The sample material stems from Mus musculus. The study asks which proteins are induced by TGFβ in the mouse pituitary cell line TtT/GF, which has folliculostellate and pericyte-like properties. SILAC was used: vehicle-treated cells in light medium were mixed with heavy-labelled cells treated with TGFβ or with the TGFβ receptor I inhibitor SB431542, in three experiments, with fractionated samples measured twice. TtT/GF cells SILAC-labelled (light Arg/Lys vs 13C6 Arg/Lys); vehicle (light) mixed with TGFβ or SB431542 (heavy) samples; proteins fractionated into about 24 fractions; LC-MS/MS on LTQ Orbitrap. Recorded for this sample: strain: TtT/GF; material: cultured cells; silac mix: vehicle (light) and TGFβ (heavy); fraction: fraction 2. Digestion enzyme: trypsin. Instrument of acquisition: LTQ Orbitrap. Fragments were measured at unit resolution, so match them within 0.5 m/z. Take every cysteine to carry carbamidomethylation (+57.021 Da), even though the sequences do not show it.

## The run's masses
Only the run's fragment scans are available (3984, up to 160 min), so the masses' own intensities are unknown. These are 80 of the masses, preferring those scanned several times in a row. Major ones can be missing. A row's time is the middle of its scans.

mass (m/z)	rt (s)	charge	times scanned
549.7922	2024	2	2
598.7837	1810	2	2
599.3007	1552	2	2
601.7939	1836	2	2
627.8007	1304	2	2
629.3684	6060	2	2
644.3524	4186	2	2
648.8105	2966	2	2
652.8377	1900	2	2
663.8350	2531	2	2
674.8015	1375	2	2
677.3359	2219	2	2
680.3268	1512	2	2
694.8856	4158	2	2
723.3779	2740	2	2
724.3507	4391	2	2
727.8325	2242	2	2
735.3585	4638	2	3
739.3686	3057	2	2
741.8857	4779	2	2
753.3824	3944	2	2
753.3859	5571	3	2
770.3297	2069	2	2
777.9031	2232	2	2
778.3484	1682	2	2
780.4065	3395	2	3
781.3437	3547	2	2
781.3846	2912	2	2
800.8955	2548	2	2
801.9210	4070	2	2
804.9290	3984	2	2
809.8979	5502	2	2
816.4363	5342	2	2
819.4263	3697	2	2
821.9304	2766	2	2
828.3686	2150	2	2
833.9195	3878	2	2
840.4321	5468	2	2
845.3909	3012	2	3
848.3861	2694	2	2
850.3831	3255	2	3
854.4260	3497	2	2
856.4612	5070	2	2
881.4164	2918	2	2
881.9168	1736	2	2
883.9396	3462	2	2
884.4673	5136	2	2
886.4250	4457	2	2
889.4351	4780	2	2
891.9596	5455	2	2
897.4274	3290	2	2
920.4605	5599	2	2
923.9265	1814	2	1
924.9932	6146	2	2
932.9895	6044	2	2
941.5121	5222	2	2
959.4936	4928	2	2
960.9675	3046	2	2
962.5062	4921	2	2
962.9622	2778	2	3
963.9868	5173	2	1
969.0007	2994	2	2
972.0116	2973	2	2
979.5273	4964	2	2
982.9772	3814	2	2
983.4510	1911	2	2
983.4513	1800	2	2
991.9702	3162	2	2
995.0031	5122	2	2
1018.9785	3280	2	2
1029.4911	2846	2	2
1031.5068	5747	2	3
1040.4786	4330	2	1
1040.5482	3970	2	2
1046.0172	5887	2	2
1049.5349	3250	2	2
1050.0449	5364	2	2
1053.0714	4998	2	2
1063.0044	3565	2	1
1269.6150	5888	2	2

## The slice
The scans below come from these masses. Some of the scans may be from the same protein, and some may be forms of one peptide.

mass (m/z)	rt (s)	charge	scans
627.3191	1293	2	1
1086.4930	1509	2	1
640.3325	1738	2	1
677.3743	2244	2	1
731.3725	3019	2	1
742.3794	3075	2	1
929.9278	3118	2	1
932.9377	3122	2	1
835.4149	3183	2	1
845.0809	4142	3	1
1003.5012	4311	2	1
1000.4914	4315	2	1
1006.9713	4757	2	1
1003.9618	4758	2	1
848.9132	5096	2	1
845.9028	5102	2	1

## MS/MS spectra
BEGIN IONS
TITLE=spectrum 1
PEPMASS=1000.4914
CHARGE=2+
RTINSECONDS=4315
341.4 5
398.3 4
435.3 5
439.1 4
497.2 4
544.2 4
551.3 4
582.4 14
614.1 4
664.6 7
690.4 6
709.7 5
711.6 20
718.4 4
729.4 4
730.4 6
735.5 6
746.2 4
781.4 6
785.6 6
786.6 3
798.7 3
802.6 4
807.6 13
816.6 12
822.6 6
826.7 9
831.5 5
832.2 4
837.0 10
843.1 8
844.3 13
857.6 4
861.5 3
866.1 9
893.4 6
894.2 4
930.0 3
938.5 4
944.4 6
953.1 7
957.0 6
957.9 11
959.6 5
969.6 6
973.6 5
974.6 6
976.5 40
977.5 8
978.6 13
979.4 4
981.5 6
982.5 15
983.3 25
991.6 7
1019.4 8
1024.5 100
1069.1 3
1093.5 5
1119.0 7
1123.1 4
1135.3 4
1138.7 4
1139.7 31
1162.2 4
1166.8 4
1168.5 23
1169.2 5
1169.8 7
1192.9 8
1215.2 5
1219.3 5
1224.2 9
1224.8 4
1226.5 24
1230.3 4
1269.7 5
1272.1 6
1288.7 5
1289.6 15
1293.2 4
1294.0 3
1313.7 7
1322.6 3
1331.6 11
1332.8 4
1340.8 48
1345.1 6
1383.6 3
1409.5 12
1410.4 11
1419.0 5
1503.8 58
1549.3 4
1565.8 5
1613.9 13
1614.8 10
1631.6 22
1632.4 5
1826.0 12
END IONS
Candidate: VGLVQYNSDPTDEFFLR (confidence 99%)
Protein: Collagen alpha-3(VI) chain (Col6a3, E9PWQ3)
Labelled peaks: 1024.5 y(8), 1503.8 y(12), 1340.8 y(11), 976.5 b(9), 1139.7 y(9), 1226.5 y(10), 1631.6 y(13), 711.6 y(5), 1289.6 b(12), 582.4 y(4), 844.3 b(8)-NH3, 807.6 y(13)-H2O++, 1613.9 y(13)-H2O, 816.6 y(13)++, 1826.0 b(16), 1614.8 y(13)-H2O iso1, 826.7 y(6), 866.1 y(14)++, 977.5 b(9) iso1, 435.3 y(3), 1565.8 b(14), 959.6 b(9)-NH3, 341.4 a(4), 861.5 b(8), 1322.6 y(11)-H2O

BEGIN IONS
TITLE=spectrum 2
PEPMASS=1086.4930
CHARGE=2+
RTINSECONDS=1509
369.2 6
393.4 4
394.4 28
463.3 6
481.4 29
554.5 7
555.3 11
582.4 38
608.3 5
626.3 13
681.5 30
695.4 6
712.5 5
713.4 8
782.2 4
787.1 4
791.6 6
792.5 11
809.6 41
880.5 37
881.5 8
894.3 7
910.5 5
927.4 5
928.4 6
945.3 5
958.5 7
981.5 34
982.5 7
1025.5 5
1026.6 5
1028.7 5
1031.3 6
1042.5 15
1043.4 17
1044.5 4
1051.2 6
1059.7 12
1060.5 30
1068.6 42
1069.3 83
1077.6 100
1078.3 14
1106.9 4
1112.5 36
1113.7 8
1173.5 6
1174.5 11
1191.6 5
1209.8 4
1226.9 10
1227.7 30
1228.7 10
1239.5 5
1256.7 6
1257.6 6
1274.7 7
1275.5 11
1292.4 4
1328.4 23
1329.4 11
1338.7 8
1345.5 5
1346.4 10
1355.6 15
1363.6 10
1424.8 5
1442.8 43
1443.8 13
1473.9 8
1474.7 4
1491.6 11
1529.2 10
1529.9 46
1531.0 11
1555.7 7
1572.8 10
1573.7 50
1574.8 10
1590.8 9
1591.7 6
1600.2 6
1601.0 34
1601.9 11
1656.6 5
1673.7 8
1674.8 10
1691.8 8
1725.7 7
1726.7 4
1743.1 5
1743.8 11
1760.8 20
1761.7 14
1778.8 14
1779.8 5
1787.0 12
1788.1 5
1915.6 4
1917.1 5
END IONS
Candidate: QQEGEASSQDMTAQVTSPSGK[Label:13C(6)] (confidence 99%)
Protein: Filamin-C (Flnc, Q8VHX6)
Labelled peaks: 1077.6 p-H2O++, 1573.7 b(15)-NH3, 1529.9 y(15), 1442.8 y(14), 809.6 y(8), 582.4 y(6), 880.5 y(9), 1112.5 y(11), 1601.0 y(16), 981.5 y(10), 1060.5 b(10), 681.5 y(7), 1227.7 y(12), 481.4 y(5), 394.4 y(4), 1760.8 b(17)-H2O, 1043.4 b(10)-NH3, 1042.5 b(10)-H2O, 1355.6 y(13), 1778.8 b(17), 1761.7 b(17)-H2O iso1, 1443.8 y(14) iso1, 626.3 b(6)-NH3, 1787.0 y(18), 1174.5 b(11)-NH3, 1491.6 b(14), 1531.0 y(15) iso1, 1601.9 y(16) iso1, 1275.5 b(12)-NH3, 555.3 b(5)-NH3, 1572.8 b(15)-H2O, 1363.6 b(13), 1228.7 y(12) iso1, 1674.8 b(16)-NH3, 1574.8 b(15)-NH3 iso1, 1590.8 b(15), 1691.8 b(16), 881.5 y(9) iso1, 1673.7 b(16)-H2O, 1338.7 y(13)-NH3, 713.4 b(7)-NH3, 1113.7 y(11) iso1, 1274.7 b(12)-H2O, 982.5 y(10) iso1, 958.5 y(19)++, 894.3 y(18)++, 1591.7 b(15) iso1, 369.2 b(3)-NH3, 928.4 b(9)-NH3, 1173.5 b(11)-H2O, 791.6 y(8)-H2O, 463.3 y(5)-H2O, 1788.1 y(18) iso1, 927.4 b(9)-H2O, 945.3 b(9), 1424.8 y(14)-H2O, 1345.5 b(13)-H2O, 712.5 b(7)-H2O, 1779.8 b(17) iso1, 1191.6 b(11), 1044.5 b(10)-NH3 iso1, 1292.4 b(12), 1209.8 y(12)-H2O

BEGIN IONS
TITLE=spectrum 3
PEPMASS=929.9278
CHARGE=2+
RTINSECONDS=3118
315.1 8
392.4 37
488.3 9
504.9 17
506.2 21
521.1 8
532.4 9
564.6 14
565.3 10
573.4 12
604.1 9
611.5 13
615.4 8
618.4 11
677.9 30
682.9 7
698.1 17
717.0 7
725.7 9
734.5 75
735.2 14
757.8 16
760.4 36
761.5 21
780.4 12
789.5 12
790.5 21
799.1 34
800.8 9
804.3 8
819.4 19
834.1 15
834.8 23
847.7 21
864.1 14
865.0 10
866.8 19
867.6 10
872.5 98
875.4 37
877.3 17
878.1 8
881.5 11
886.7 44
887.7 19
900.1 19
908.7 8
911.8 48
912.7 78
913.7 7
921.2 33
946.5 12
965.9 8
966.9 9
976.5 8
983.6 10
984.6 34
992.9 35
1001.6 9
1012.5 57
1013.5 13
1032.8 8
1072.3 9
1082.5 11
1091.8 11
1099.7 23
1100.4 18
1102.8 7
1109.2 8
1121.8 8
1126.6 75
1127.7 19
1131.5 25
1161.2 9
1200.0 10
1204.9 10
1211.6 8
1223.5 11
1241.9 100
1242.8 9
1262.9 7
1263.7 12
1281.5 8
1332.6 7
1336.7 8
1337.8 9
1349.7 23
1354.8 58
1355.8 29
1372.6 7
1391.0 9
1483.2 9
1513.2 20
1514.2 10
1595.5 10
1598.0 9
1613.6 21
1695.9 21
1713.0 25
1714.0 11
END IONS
Candidate: DFEIIDNHDYSYTVK (confidence 99%)
Protein: Filamin-C (Flnc, Q8VHX6)
Labelled peaks: 1241.9 y(10), 872.5 y(14)++, 734.5 y(12)++, 1126.6 y(9), 1354.8 y(11), 1012.5 y(8), 875.4 y(7), 392.4 b(3), 760.4 y(6), 799.1 y(13)++, 984.6 b(8), 921.2 p-H2O++, 1355.8 y(11) iso1, 1713.0 b(14), 1349.7 b(11), 1099.7 b(9), 761.5 y(6) iso1, 1695.9 b(14)-NH3, 1613.6 b(13), 847.7 b(7), 1127.7 y(9) iso1, 1013.5 y(8) iso1, 1082.5 b(9)-NH3, 618.4 b(5), 1714.0 b(14) iso1, 1242.8 y(10) iso1, 1336.7 y(11)-H2O, 1332.6 b(11)-NH3, 1262.9 b(10)

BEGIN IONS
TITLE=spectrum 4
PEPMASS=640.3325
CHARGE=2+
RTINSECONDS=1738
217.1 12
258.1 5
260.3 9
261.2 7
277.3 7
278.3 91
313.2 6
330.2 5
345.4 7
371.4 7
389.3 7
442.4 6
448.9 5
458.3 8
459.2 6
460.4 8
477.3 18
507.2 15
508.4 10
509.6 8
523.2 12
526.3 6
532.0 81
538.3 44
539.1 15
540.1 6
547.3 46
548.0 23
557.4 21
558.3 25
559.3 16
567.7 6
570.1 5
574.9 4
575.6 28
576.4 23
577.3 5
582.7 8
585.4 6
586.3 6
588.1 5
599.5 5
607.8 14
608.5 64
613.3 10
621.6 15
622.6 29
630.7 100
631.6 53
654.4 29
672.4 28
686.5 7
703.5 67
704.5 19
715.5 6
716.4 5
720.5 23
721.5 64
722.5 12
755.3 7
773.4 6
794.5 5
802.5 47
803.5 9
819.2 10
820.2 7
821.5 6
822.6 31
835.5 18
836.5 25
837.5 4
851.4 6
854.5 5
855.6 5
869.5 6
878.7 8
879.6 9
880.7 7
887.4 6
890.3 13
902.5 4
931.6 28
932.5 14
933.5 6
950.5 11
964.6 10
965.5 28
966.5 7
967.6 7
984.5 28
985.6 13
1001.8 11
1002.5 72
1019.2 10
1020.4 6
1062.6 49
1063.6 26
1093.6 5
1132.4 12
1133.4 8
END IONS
Candidate: TDLQTITNDPR[Label:13C(6)] (confidence 99%)
Protein: Collagen alpha-3(VI) chain (Col6a3, E9PWQ3)
Labelled peaks: 278.3 y(2), 1002.5 b(9), 721.5 y(6), 608.5 y(5), 822.6 y(7), 654.4 b(6)-H2O, 672.4 b(6), 984.5 b(9)-H2O, 507.2 y(4), 722.5 y(6) iso1, 217.1 b(2), 950.5 y(8), 260.3 y(2)-H2O, 458.3 b(4), 869.5 b(8)-H2O, 773.4 b(7), 330.2 b(3)

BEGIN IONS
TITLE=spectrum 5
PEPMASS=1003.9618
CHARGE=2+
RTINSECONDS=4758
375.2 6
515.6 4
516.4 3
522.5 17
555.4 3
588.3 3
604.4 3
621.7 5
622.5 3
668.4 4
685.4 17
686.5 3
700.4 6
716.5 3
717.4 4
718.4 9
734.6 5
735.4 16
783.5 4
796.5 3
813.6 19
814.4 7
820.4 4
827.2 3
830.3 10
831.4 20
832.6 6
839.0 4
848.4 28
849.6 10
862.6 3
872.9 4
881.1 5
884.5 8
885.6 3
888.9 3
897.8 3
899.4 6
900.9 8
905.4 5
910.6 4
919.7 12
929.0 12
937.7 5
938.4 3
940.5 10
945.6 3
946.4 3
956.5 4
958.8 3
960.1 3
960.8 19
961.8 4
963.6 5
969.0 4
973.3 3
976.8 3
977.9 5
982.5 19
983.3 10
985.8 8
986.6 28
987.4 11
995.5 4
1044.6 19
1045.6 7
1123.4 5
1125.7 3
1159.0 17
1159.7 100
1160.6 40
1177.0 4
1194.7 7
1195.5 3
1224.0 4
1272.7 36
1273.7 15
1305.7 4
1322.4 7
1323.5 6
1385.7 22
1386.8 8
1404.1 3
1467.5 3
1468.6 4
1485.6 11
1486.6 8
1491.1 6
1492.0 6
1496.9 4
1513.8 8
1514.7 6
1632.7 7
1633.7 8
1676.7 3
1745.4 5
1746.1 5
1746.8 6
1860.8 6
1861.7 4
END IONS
Candidate: SNEYQLIDCAQYFLDK (confidence 99%)
Protein: Guanine nucleotide-binding protein G(s) subunit alpha isoforms XLas (Gnas, Q6R0H7)
Labelled peaks: 1159.7 y(9), 1160.6 y(9) iso1, 1272.7 y(10), 848.4 b(7), 1385.7 y(11), 831.4 b(7)-NH3, 813.6 y(6), 960.8 y(15)++, 1044.6 y(8), 685.4 y(5), 522.5 y(4) or y(8)++, 735.4 b(6), 1273.7 y(10) iso1, 1485.6 b(12), 830.3 b(7)-H2O or y(13)-H2O++, 849.6 b(7) iso1, 718.4 b(6)-NH3, 1513.8 y(12), 1386.8 y(11) iso1, 884.5 y(7), 1486.6 b(12) iso1, 1633.7 b(13) iso1, 814.4 y(6) iso1, 1632.7 b(13), 1045.6 y(8) iso1, 1194.7 b(10), 375.2 y(3), 1860.8 b(15), 832.6 b(7)-NH3 iso1, 1514.7 y(12) iso1, 963.6 b(8), 1123.4 b(9), 717.4 b(6)-H2O, 1468.6 b(12)-NH3, 1861.7 b(15) iso1, 839.0 y(13)++, 668.4 y(5)-NH3, 820.4 a(7), 885.6 y(7) iso1, 686.5 y(5) iso1, 796.5 y(6)-NH3, 604.4 b(5)-H2O, 946.4 b(8)-NH3, 945.6 b(8)-H2O

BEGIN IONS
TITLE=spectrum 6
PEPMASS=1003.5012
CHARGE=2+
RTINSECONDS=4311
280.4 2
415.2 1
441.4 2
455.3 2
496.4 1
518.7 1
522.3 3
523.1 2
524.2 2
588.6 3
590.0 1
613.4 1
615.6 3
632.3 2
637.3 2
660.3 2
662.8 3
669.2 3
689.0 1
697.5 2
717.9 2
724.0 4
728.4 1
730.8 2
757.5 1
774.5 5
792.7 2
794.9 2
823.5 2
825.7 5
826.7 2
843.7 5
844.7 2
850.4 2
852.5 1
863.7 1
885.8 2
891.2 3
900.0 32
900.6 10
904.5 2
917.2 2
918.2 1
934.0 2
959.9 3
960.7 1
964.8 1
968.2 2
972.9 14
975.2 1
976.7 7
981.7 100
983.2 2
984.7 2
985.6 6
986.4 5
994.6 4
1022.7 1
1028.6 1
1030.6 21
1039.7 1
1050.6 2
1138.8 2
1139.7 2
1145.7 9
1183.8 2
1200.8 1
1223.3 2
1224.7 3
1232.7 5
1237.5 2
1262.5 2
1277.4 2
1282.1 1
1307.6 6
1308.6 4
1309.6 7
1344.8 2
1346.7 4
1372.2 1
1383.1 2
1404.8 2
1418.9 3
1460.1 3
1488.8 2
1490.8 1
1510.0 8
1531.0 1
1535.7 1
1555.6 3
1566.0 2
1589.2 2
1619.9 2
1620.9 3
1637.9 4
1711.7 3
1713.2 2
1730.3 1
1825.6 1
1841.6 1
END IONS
Compared with scan 1, this peptide measures about 6.02 Da heavier. The peaks in common include that scan's b(9) and b(14). Moved by the same mass: that scan's y(3) to 441.4, y(4) to 588.6, y(8) to 1030.6, y(9) to 1145.7, y(10) to 1232.7.
Candidate: VGLVQYNSDPTDEFFLR[Label:13C(6)] (confidence 99%)
Protein: Collagen alpha-3(VI) chain (Col6a3, E9PWQ3)
Labelled peaks: 1030.6 y(8), 1145.7 y(9), 1510.0 y(12), 976.7 b(9), 1232.7 y(10), 774.5 b(7), 1346.7 y(11), 1637.9 y(13), 994.6 p-H2O++, 1418.9 b(13), 1620.9 y(13)-NH3, 588.6 y(4), 441.4 y(3), 1566.0 b(14)

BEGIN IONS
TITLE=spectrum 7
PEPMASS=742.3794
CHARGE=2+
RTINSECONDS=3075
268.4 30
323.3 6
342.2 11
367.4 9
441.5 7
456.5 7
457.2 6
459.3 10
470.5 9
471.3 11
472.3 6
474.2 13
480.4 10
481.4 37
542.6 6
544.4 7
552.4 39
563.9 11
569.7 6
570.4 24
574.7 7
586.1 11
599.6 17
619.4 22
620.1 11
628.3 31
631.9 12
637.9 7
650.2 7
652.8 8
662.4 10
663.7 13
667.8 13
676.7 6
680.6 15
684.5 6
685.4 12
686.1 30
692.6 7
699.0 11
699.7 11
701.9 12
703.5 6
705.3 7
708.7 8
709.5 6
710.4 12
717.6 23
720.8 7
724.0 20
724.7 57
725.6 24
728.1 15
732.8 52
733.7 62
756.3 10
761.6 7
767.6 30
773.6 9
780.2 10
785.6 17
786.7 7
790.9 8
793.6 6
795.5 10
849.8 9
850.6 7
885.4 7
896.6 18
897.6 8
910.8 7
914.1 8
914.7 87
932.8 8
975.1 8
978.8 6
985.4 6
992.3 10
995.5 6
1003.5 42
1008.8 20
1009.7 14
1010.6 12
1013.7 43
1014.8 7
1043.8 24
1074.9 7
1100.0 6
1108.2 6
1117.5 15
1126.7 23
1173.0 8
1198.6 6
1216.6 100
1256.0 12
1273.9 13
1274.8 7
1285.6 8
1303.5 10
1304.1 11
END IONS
Candidate: DIELVM[Oxidation]SQANVSR[Label:13C(6)] (confidence 99%)
Protein: Nascent polypeptide-associated complex subunit alpha (Naca, Q60817)
Labelled peaks: 1216.6 b(11), 914.7 y(8), 733.7 p-H2O++, 1013.7 y(9), 1003.5 b(9), 552.4 y(5), 481.4 y(4), 628.3 y(11)++, 268.4 y(2), 767.6 y(7), 570.4 b(5), 717.6 b(6), 1126.7 y(10), 896.6 y(8)-H2O, 680.6 y(6), 1117.5 b(10), 471.3 b(4), 563.9 y(10)++, 367.4 y(3), 1285.6 b(12)-H2O, 1014.8 y(9) iso1, 995.5 y(9)-H2O, 1198.6 b(11)-H2O

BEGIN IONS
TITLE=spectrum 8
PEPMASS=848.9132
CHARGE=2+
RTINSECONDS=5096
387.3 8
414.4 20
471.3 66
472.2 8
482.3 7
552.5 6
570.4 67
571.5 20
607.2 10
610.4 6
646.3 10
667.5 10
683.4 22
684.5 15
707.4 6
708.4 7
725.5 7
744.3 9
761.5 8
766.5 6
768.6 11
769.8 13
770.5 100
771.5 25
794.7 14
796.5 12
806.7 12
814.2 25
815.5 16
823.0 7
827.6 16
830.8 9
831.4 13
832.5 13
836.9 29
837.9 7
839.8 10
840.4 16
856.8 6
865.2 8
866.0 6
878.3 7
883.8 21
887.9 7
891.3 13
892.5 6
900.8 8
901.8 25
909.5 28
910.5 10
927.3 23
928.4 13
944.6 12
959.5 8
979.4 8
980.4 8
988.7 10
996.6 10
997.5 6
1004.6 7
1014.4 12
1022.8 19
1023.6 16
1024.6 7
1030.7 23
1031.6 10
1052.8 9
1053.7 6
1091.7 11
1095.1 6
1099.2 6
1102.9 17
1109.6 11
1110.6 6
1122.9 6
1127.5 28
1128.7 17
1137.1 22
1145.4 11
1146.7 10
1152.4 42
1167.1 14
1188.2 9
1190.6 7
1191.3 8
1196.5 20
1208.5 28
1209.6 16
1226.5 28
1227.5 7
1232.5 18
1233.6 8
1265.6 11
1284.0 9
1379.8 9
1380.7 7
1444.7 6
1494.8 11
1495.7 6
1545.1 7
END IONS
Candidate: TTDFSDFLSIVGCTK[Label:13C(6)] (confidence 99%)
Protein: Cysteine and histidine-rich domain-containing protein 1 (Chordc1, Q9D1P4)
Labelled peaks: 770.5 y(7), 570.4 y(5), 471.3 y(4), 909.5 b(8)-H2O, 1127.5 b(10), 1226.5 b(11), 771.5 y(7) iso1, 927.3 b(8), 1030.7 y(9), 683.4 y(6), 883.8 y(8), 571.5 y(5) iso1, 414.4 y(3), 1232.5 y(11), 1128.7 b(10) iso1, 928.4 b(8) iso1, 796.5 b(7)-H2O, 1014.4 b(9), 1265.6 b(12)-H2O, 1494.8 y(13), 1109.6 b(10)-H2O, 910.5 b(8)-H2O iso1, 996.6 b(9)-H2O, 667.5 b(6), 1031.6 y(9) iso1, 1379.8 y(12), 472.2 y(4) iso1, 1233.6 y(11) iso1, 1380.7 y(12) iso1, 1227.5 b(11) iso1, 1495.7 y(13) iso1, 1110.6 b(10)-H2O iso1, 997.5 b(9)-H2O iso1

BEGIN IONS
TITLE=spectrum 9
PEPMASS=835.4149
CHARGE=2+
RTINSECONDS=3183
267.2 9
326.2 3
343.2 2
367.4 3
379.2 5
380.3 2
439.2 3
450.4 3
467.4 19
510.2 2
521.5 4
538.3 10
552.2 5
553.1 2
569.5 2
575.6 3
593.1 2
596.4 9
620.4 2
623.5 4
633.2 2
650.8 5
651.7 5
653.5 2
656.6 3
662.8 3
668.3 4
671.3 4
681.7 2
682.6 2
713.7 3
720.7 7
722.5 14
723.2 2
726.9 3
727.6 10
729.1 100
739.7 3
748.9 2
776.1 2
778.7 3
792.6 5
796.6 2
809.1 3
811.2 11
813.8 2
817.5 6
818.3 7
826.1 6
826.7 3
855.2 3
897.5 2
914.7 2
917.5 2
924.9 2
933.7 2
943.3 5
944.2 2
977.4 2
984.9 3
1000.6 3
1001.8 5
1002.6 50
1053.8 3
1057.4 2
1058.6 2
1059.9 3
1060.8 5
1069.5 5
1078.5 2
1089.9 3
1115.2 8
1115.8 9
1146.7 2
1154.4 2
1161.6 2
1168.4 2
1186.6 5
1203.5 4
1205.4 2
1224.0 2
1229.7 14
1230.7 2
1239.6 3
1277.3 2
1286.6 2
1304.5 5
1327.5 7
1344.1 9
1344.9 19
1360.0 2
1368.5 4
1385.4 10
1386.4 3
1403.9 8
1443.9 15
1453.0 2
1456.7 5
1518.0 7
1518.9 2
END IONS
Candidate: ILVDNLCDMETVNK[Label:13C(6)] (confidence 99%)
Protein: Protein phosphatase 1 regulatory subunit 12A (Ppp1r12a, Q9DBR7)
Labelled peaks: 1002.6 y(8), 1344.9 y(11), 467.4 y(4), 1443.9 y(12), 722.5 y(12)++, 1229.7 y(10), 727.6 y(6), 538.3 b(5)-NH3, 267.2 y(2), 1115.8 y(9), 596.4 y(5), 1403.9 b(12), 1518.0 b(13), 1186.6 b(10)-NH3, 1203.5 b(10), 450.4 y(4)-NH3, 1518.9 b(13) iso1, 1286.6 b(11)-H2O, 1230.7 y(10) iso1

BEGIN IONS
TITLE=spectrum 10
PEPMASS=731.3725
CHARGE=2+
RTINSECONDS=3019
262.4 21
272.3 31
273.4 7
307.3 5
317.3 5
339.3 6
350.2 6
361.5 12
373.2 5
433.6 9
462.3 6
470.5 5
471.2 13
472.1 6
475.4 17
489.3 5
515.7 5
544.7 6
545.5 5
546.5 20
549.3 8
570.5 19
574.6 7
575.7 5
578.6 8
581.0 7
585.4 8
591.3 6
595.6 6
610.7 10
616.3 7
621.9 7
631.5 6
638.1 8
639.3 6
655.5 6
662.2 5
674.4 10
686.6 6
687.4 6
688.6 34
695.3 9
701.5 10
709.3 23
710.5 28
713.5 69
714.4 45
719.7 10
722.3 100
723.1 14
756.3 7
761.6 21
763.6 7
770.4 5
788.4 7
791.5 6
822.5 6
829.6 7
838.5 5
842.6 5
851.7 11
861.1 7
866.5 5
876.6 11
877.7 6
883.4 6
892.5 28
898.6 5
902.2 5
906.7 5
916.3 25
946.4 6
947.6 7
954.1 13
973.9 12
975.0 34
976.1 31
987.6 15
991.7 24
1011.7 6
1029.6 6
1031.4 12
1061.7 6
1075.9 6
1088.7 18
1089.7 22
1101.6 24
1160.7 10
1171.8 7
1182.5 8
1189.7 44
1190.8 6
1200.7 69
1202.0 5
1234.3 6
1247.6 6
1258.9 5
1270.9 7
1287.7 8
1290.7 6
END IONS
Against scan 7, this peptide measures about 22.01 Da lighter. Shared peaks include scan 7's b(5). Shifted by that mass: scan 7's y(8) to 892.5, y(9) to 991.7.
Candidate: DIELVMSQANVSR (confidence 99%)
Protein: Nascent polypeptide-associated complex subunit alpha (Naca, Q60817)
Labelled peaks: 722.3 p-H2O++, 1200.7 b(11), 892.5 y(8), 991.7 y(9), 1101.6 b(10), 262.4 y(2), 761.6 y(7), 546.5 y(5), 570.5 b(5), 475.4 y(4), 987.6 b(9), 361.5 y(3), 674.4 y(6), 701.5 b(6), 1287.7 b(12), 788.4 b(7), 898.6 b(8)-H2O

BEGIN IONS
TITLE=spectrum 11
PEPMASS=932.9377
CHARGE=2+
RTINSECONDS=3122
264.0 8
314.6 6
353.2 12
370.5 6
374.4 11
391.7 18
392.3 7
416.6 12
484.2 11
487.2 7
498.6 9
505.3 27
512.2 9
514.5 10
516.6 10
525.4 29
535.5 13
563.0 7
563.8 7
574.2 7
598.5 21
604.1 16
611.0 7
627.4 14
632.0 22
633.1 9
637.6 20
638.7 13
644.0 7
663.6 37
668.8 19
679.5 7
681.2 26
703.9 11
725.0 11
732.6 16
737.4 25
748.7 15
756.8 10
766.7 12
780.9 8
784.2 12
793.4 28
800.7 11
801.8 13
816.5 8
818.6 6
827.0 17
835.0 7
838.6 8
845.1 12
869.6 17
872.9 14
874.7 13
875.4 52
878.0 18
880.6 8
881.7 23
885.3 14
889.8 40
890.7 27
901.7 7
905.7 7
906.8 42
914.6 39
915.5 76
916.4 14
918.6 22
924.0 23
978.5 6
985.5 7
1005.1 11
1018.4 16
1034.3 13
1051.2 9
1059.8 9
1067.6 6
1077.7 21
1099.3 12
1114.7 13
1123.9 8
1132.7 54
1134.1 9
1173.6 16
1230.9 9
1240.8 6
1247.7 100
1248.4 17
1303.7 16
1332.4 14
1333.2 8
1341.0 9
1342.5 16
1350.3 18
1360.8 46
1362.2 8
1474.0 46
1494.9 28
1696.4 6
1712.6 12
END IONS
Relative to scan 3, the neutral mass is about 6.02 Da heavier. The peaks in common include scan 3's b(3). Moved by the same mass, divided by the ion's charge: scan 3's y(9) to 1132.7, y(10) to 1247.7, y(11) to 1360.8, y(14)++ to 875.4.
Candidate: DFEIIDNHDYSYTVK[Label:13C(6)] (confidence 99%)
Protein: Filamin-C (Flnc, Q8VHX6)
Labelled peaks: 1247.7 y(10), 1132.7 y(9), 875.4 y(14)++, 1474.0 y(12), 1360.8 y(11), 505.3 b(4), 681.2 y(11)++, 924.0 p-H2O++, 1114.7 y(9)-H2O, 353.2 y(3), 392.3 b(3), 487.2 b(4)-H2O

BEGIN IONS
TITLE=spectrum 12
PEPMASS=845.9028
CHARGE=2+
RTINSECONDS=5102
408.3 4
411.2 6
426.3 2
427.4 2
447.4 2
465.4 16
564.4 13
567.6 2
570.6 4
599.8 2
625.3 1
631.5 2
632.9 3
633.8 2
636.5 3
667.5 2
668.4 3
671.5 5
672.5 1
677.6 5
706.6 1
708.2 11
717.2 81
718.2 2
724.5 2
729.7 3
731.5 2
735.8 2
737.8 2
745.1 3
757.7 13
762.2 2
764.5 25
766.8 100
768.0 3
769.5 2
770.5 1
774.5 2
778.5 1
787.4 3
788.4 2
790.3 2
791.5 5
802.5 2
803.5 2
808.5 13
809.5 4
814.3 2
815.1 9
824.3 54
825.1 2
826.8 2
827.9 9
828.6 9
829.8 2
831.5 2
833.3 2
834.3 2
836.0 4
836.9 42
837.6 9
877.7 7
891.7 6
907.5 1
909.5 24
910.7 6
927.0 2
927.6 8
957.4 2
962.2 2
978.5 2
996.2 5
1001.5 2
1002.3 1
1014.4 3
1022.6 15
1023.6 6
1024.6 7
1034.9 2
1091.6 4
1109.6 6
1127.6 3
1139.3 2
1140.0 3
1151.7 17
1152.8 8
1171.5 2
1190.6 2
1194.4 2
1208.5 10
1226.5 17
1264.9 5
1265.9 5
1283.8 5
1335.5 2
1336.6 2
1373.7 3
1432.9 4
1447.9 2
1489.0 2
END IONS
Relative to scan 8, the neutral mass is about 6.02 Da lighter. Recurring here: that scan's b(8), b(9) and b(10). Moved by the same mass: scan 8's y(3) to 408.3, y(5) to 564.4, y(6) to 677.6, y(7) to 764.5, y(8) to 877.7.
Candidate: TTDFSDFLSIVGCTK (confidence 99%)
Protein: Cysteine and histidine-rich domain-containing protein 1 (Chordc1, Q9D1P4)
Labelled peaks: 836.9 p-H2O++, 764.5 y(7), 909.5 b(8)-H2O, 1226.5 y(11) or b(11), 465.4 y(4) or b(4), 564.4 y(5), 927.6 b(8), 877.7 y(8), 1024.6 y(9), 1109.6 b(10)-H2O, 910.7 b(8)-H2O iso1, 677.6 y(6), 1283.8 b(12), 570.6 y(10)++, 408.3 y(3), 1127.6 b(10), 745.1 y(13)++, 1014.4 b(9), 1373.7 y(12), 814.3 b(7)

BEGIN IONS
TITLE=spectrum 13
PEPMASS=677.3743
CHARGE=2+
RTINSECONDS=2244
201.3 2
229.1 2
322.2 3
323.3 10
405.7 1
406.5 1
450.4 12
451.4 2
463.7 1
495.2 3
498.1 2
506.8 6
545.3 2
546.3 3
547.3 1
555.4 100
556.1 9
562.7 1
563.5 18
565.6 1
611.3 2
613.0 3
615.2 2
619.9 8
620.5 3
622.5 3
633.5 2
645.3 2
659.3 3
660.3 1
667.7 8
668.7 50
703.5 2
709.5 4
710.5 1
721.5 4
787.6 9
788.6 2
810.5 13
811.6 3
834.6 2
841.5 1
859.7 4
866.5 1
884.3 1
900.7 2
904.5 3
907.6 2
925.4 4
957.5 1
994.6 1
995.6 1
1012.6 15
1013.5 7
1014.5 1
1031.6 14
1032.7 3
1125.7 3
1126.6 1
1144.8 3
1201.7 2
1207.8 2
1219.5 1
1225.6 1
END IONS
Candidate: EDLR[Label:13C(6)]LPEGDLGK[Label:13C(6)] (confidence 99%)
Protein: Eukaryotic translation initiation factor 5A-1 (Eif5a, P63242)
Labelled peaks: 555.4 y(10)++, 668.7 p-H2O++, 1031.6 b(9), 323.3 y(3), 859.7 b(7), 721.5 y(7), 1032.7 b(9) iso1, 613.0 y(11)++, 1144.8 b(10), 495.2 y(5), 834.6 y(8), 1201.7 b(11), 633.5 b(5)

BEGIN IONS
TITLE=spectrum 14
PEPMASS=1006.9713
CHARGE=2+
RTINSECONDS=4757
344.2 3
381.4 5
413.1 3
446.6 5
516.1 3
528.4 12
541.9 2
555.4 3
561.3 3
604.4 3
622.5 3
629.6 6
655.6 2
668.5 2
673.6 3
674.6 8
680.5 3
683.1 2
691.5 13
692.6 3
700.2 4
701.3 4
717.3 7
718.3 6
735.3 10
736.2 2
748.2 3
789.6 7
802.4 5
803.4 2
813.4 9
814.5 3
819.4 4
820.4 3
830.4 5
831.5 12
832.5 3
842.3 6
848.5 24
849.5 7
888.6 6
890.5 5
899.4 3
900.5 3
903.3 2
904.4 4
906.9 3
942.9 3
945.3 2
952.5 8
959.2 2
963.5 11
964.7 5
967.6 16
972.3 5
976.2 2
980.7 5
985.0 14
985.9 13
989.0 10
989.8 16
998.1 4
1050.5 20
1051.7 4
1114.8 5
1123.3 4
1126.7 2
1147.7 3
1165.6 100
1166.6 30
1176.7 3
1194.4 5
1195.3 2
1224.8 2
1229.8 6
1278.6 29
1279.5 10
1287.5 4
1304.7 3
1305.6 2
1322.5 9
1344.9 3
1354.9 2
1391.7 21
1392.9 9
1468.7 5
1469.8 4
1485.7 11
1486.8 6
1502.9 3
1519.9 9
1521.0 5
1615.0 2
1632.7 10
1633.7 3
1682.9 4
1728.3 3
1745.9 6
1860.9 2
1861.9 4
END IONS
Compared with scan 5, this peptide measures about 6.02 Da heavier. Recurring here: that scan's b(6), b(7), b(8), b(12), b(13) and b(15). Shifted by that mass: that scan's y(3) to 381.4, y(5) to 691.5, y(6) to 819.4, y(7) to 890.5, y(8) to 1050.5.
Candidate: SNEYQLIDCAQYFLDK[Label:13C(6)] (confidence 99%)
Protein: Guanine nucleotide-binding protein G(s) subunit alpha isoforms XLas (Gnas, Q6R0H7)
Labelled peaks: 1165.6 y(9), 1166.6 y(9) iso1, 1278.6 y(10), 848.5 b(7), 1391.7 y(11), 1050.5 y(8), 691.5 y(5), 831.5 b(7)-NH3, 528.4 y(4), 963.5 b(8), 1485.7 b(12), 1632.7 b(13), 735.3 b(6), 1279.5 y(10) iso1, 1392.9 y(11) iso1, 1322.5 b(11), 1519.9 y(12), 849.5 b(7) iso1, 717.3 b(6)-H2O, 1486.8 b(12) iso1, 1745.9 b(14), 890.5 y(7), 964.7 b(8) iso1, 1521.0 y(12) iso1, 1468.7 b(12)-NH3, 830.4 b(7)-H2O, 802.4 y(6)-NH3, 381.4 y(3), 1051.7 y(8) iso1, 998.1 p-H2O++, 819.4 y(6), 1469.8 b(12)-NH3 iso1, 1682.9 y(13), 1633.7 b(13) iso1, 1502.9 y(12)-NH3, 1304.7 b(11)-H2O, 832.5 b(7)-NH3 iso1, 604.4 b(5)-H2O, 692.6 y(5) iso1, 736.2 b(6) iso1, 1860.9 b(15), 803.4 y(6)-NH3 iso1

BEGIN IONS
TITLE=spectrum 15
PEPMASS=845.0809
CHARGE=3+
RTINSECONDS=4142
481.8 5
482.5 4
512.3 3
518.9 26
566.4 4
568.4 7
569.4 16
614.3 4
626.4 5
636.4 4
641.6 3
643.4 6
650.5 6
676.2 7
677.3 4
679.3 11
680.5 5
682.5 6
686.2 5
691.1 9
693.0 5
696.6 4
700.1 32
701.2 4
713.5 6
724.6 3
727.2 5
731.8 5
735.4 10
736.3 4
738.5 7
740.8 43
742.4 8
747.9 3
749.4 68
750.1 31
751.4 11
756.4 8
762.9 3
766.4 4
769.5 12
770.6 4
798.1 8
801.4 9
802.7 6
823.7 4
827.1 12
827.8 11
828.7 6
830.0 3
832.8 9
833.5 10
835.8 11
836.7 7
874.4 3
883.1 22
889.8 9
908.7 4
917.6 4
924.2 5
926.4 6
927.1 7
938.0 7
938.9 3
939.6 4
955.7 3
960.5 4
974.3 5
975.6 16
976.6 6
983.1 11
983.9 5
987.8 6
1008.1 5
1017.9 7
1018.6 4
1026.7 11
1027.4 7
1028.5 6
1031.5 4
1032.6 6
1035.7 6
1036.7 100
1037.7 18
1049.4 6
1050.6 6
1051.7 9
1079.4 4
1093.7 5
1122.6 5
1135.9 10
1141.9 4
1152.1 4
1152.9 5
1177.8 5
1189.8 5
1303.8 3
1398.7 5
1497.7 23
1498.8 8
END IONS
Candidate: FNDEHIPDSPFVVPVASLSDDAR[Label:13C(6)] (confidence 99%)
Protein: Filamin-C (Flnc, Q8VHX6)
Labelled peaks: 1036.7 y(10), 749.4 b(13)++, 700.1 b(12)++, 518.9 y(10)++, 1497.7 b(13), 883.1 b(16)++, 1037.7 y(10) iso1, 569.4 y(5), 769.5 y(7), 983.1 b(18)++, 751.4 y(7)-H2O, 1026.7 b(19)++, 691.1 b(12)-H2O++, 889.8 y(17)++, 1498.8 b(13) iso1, 756.4 b(6), 568.4 y(11)++, 643.4 b(5), 1398.7 b(12), 1018.6 y(10)-H2O, 939.6 y(9), 770.6 y(7) iso1

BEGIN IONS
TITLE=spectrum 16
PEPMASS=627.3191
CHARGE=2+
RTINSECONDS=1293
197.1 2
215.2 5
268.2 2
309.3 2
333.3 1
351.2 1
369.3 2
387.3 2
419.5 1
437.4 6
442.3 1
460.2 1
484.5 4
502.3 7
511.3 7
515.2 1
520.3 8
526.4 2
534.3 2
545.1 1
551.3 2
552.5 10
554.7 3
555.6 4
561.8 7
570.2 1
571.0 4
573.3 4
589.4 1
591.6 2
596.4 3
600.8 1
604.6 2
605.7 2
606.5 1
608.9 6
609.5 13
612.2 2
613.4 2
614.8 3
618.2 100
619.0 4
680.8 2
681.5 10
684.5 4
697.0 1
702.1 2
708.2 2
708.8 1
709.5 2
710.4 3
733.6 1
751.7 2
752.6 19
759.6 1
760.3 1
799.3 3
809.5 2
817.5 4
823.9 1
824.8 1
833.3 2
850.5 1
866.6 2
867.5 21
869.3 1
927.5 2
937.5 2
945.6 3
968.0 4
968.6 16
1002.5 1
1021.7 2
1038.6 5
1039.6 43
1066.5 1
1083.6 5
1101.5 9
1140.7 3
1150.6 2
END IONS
Candidate: ITATDAEDQGVK[Label:13C(6)] (confidence 99%)
Protein: Ran-binding protein 3 (Ranbp3, Q9CT10)
Labelled peaks: 618.2 p-H2O++, 1039.6 y(10), 867.5 y(8), 752.6 y(7), 968.6 y(9), 681.5 y(6), 552.5 y(5), 1101.5 b(11), 520.3 y(10)++, 502.3 b(5), 437.4 y(4), 215.2 b(2), 1083.6 b(11)-H2O, 571.0 y(11)++, 817.5 b(8), 573.3 b(6), 684.5 b(7)-H2O, 484.5 b(5)-H2O, 1140.7 y(11), 945.6 b(9), 799.3 b(8)-H2O, 309.3 y(3), 369.3 b(4)-H2O, 387.3 b(4), 1021.7 y(10)-H2O

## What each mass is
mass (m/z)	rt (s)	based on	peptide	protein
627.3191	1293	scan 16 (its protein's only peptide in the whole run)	ITATDAEDQGVK[Label:13C(6)]	Ranbp3 (rests on one peptide)
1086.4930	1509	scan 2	QQEGEASSQDMTAQVTSPSGK[Label:13C(6)]	Flnc
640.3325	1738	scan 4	TDLQTITNDPR[Label:13C(6)]	Col6a3
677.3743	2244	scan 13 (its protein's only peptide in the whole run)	EDLR[Label:13C(6)]LPEGDLGK[Label:13C(6)]	Eif5a (rests on one peptide)
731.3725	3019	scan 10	DIELVMSQANVSR	Naca
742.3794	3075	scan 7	DIELVM[Oxidation]SQANVSR[Label:13C(6)]	Naca
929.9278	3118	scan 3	DFEIIDNHDYSYTVK	Flnc
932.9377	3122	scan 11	DFEIIDNHDYSYTVK[Label:13C(6)]	Flnc
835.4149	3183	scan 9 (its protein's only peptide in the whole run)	ILVDNLCDMETVNK[Label:13C(6)]	Ppp1r12a (rests on one peptide)
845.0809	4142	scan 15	FNDEHIPDSPFVVPVASLSDDAR[Label:13C(6)]	Flnc
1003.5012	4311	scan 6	VGLVQYNSDPTDEFFLR[Label:13C(6)]	Col6a3
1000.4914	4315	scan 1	VGLVQYNSDPTDEFFLR	Col6a3
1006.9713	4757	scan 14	SNEYQLIDCAQYFLDK[Label:13C(6)]	Gnas
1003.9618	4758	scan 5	SNEYQLIDCAQYFLDK	Gnas
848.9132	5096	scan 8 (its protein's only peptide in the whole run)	TTDFSDFLSIVGCTK[Label:13C(6)]	Chordc1 (rests on one peptide)
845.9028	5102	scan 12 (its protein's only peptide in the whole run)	TTDFSDFLSIVGCTK	Chordc1 (rests on one peptide)

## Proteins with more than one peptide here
- Scans 1, 4 and 6: 2 peptides of Collagen alpha-3(VI) chain (Col6a3, E9PWQ3). These scans cover residues 1578-1588 and 1675-1691 of its 3284 residues.
- Scans 2, 3, 11 and 15: 3 peptides of Filamin-C (Flnc, Q8VHX6). These scans cover residues 918-932, 2241-2261 and 2388-2410 of its 2726 residues.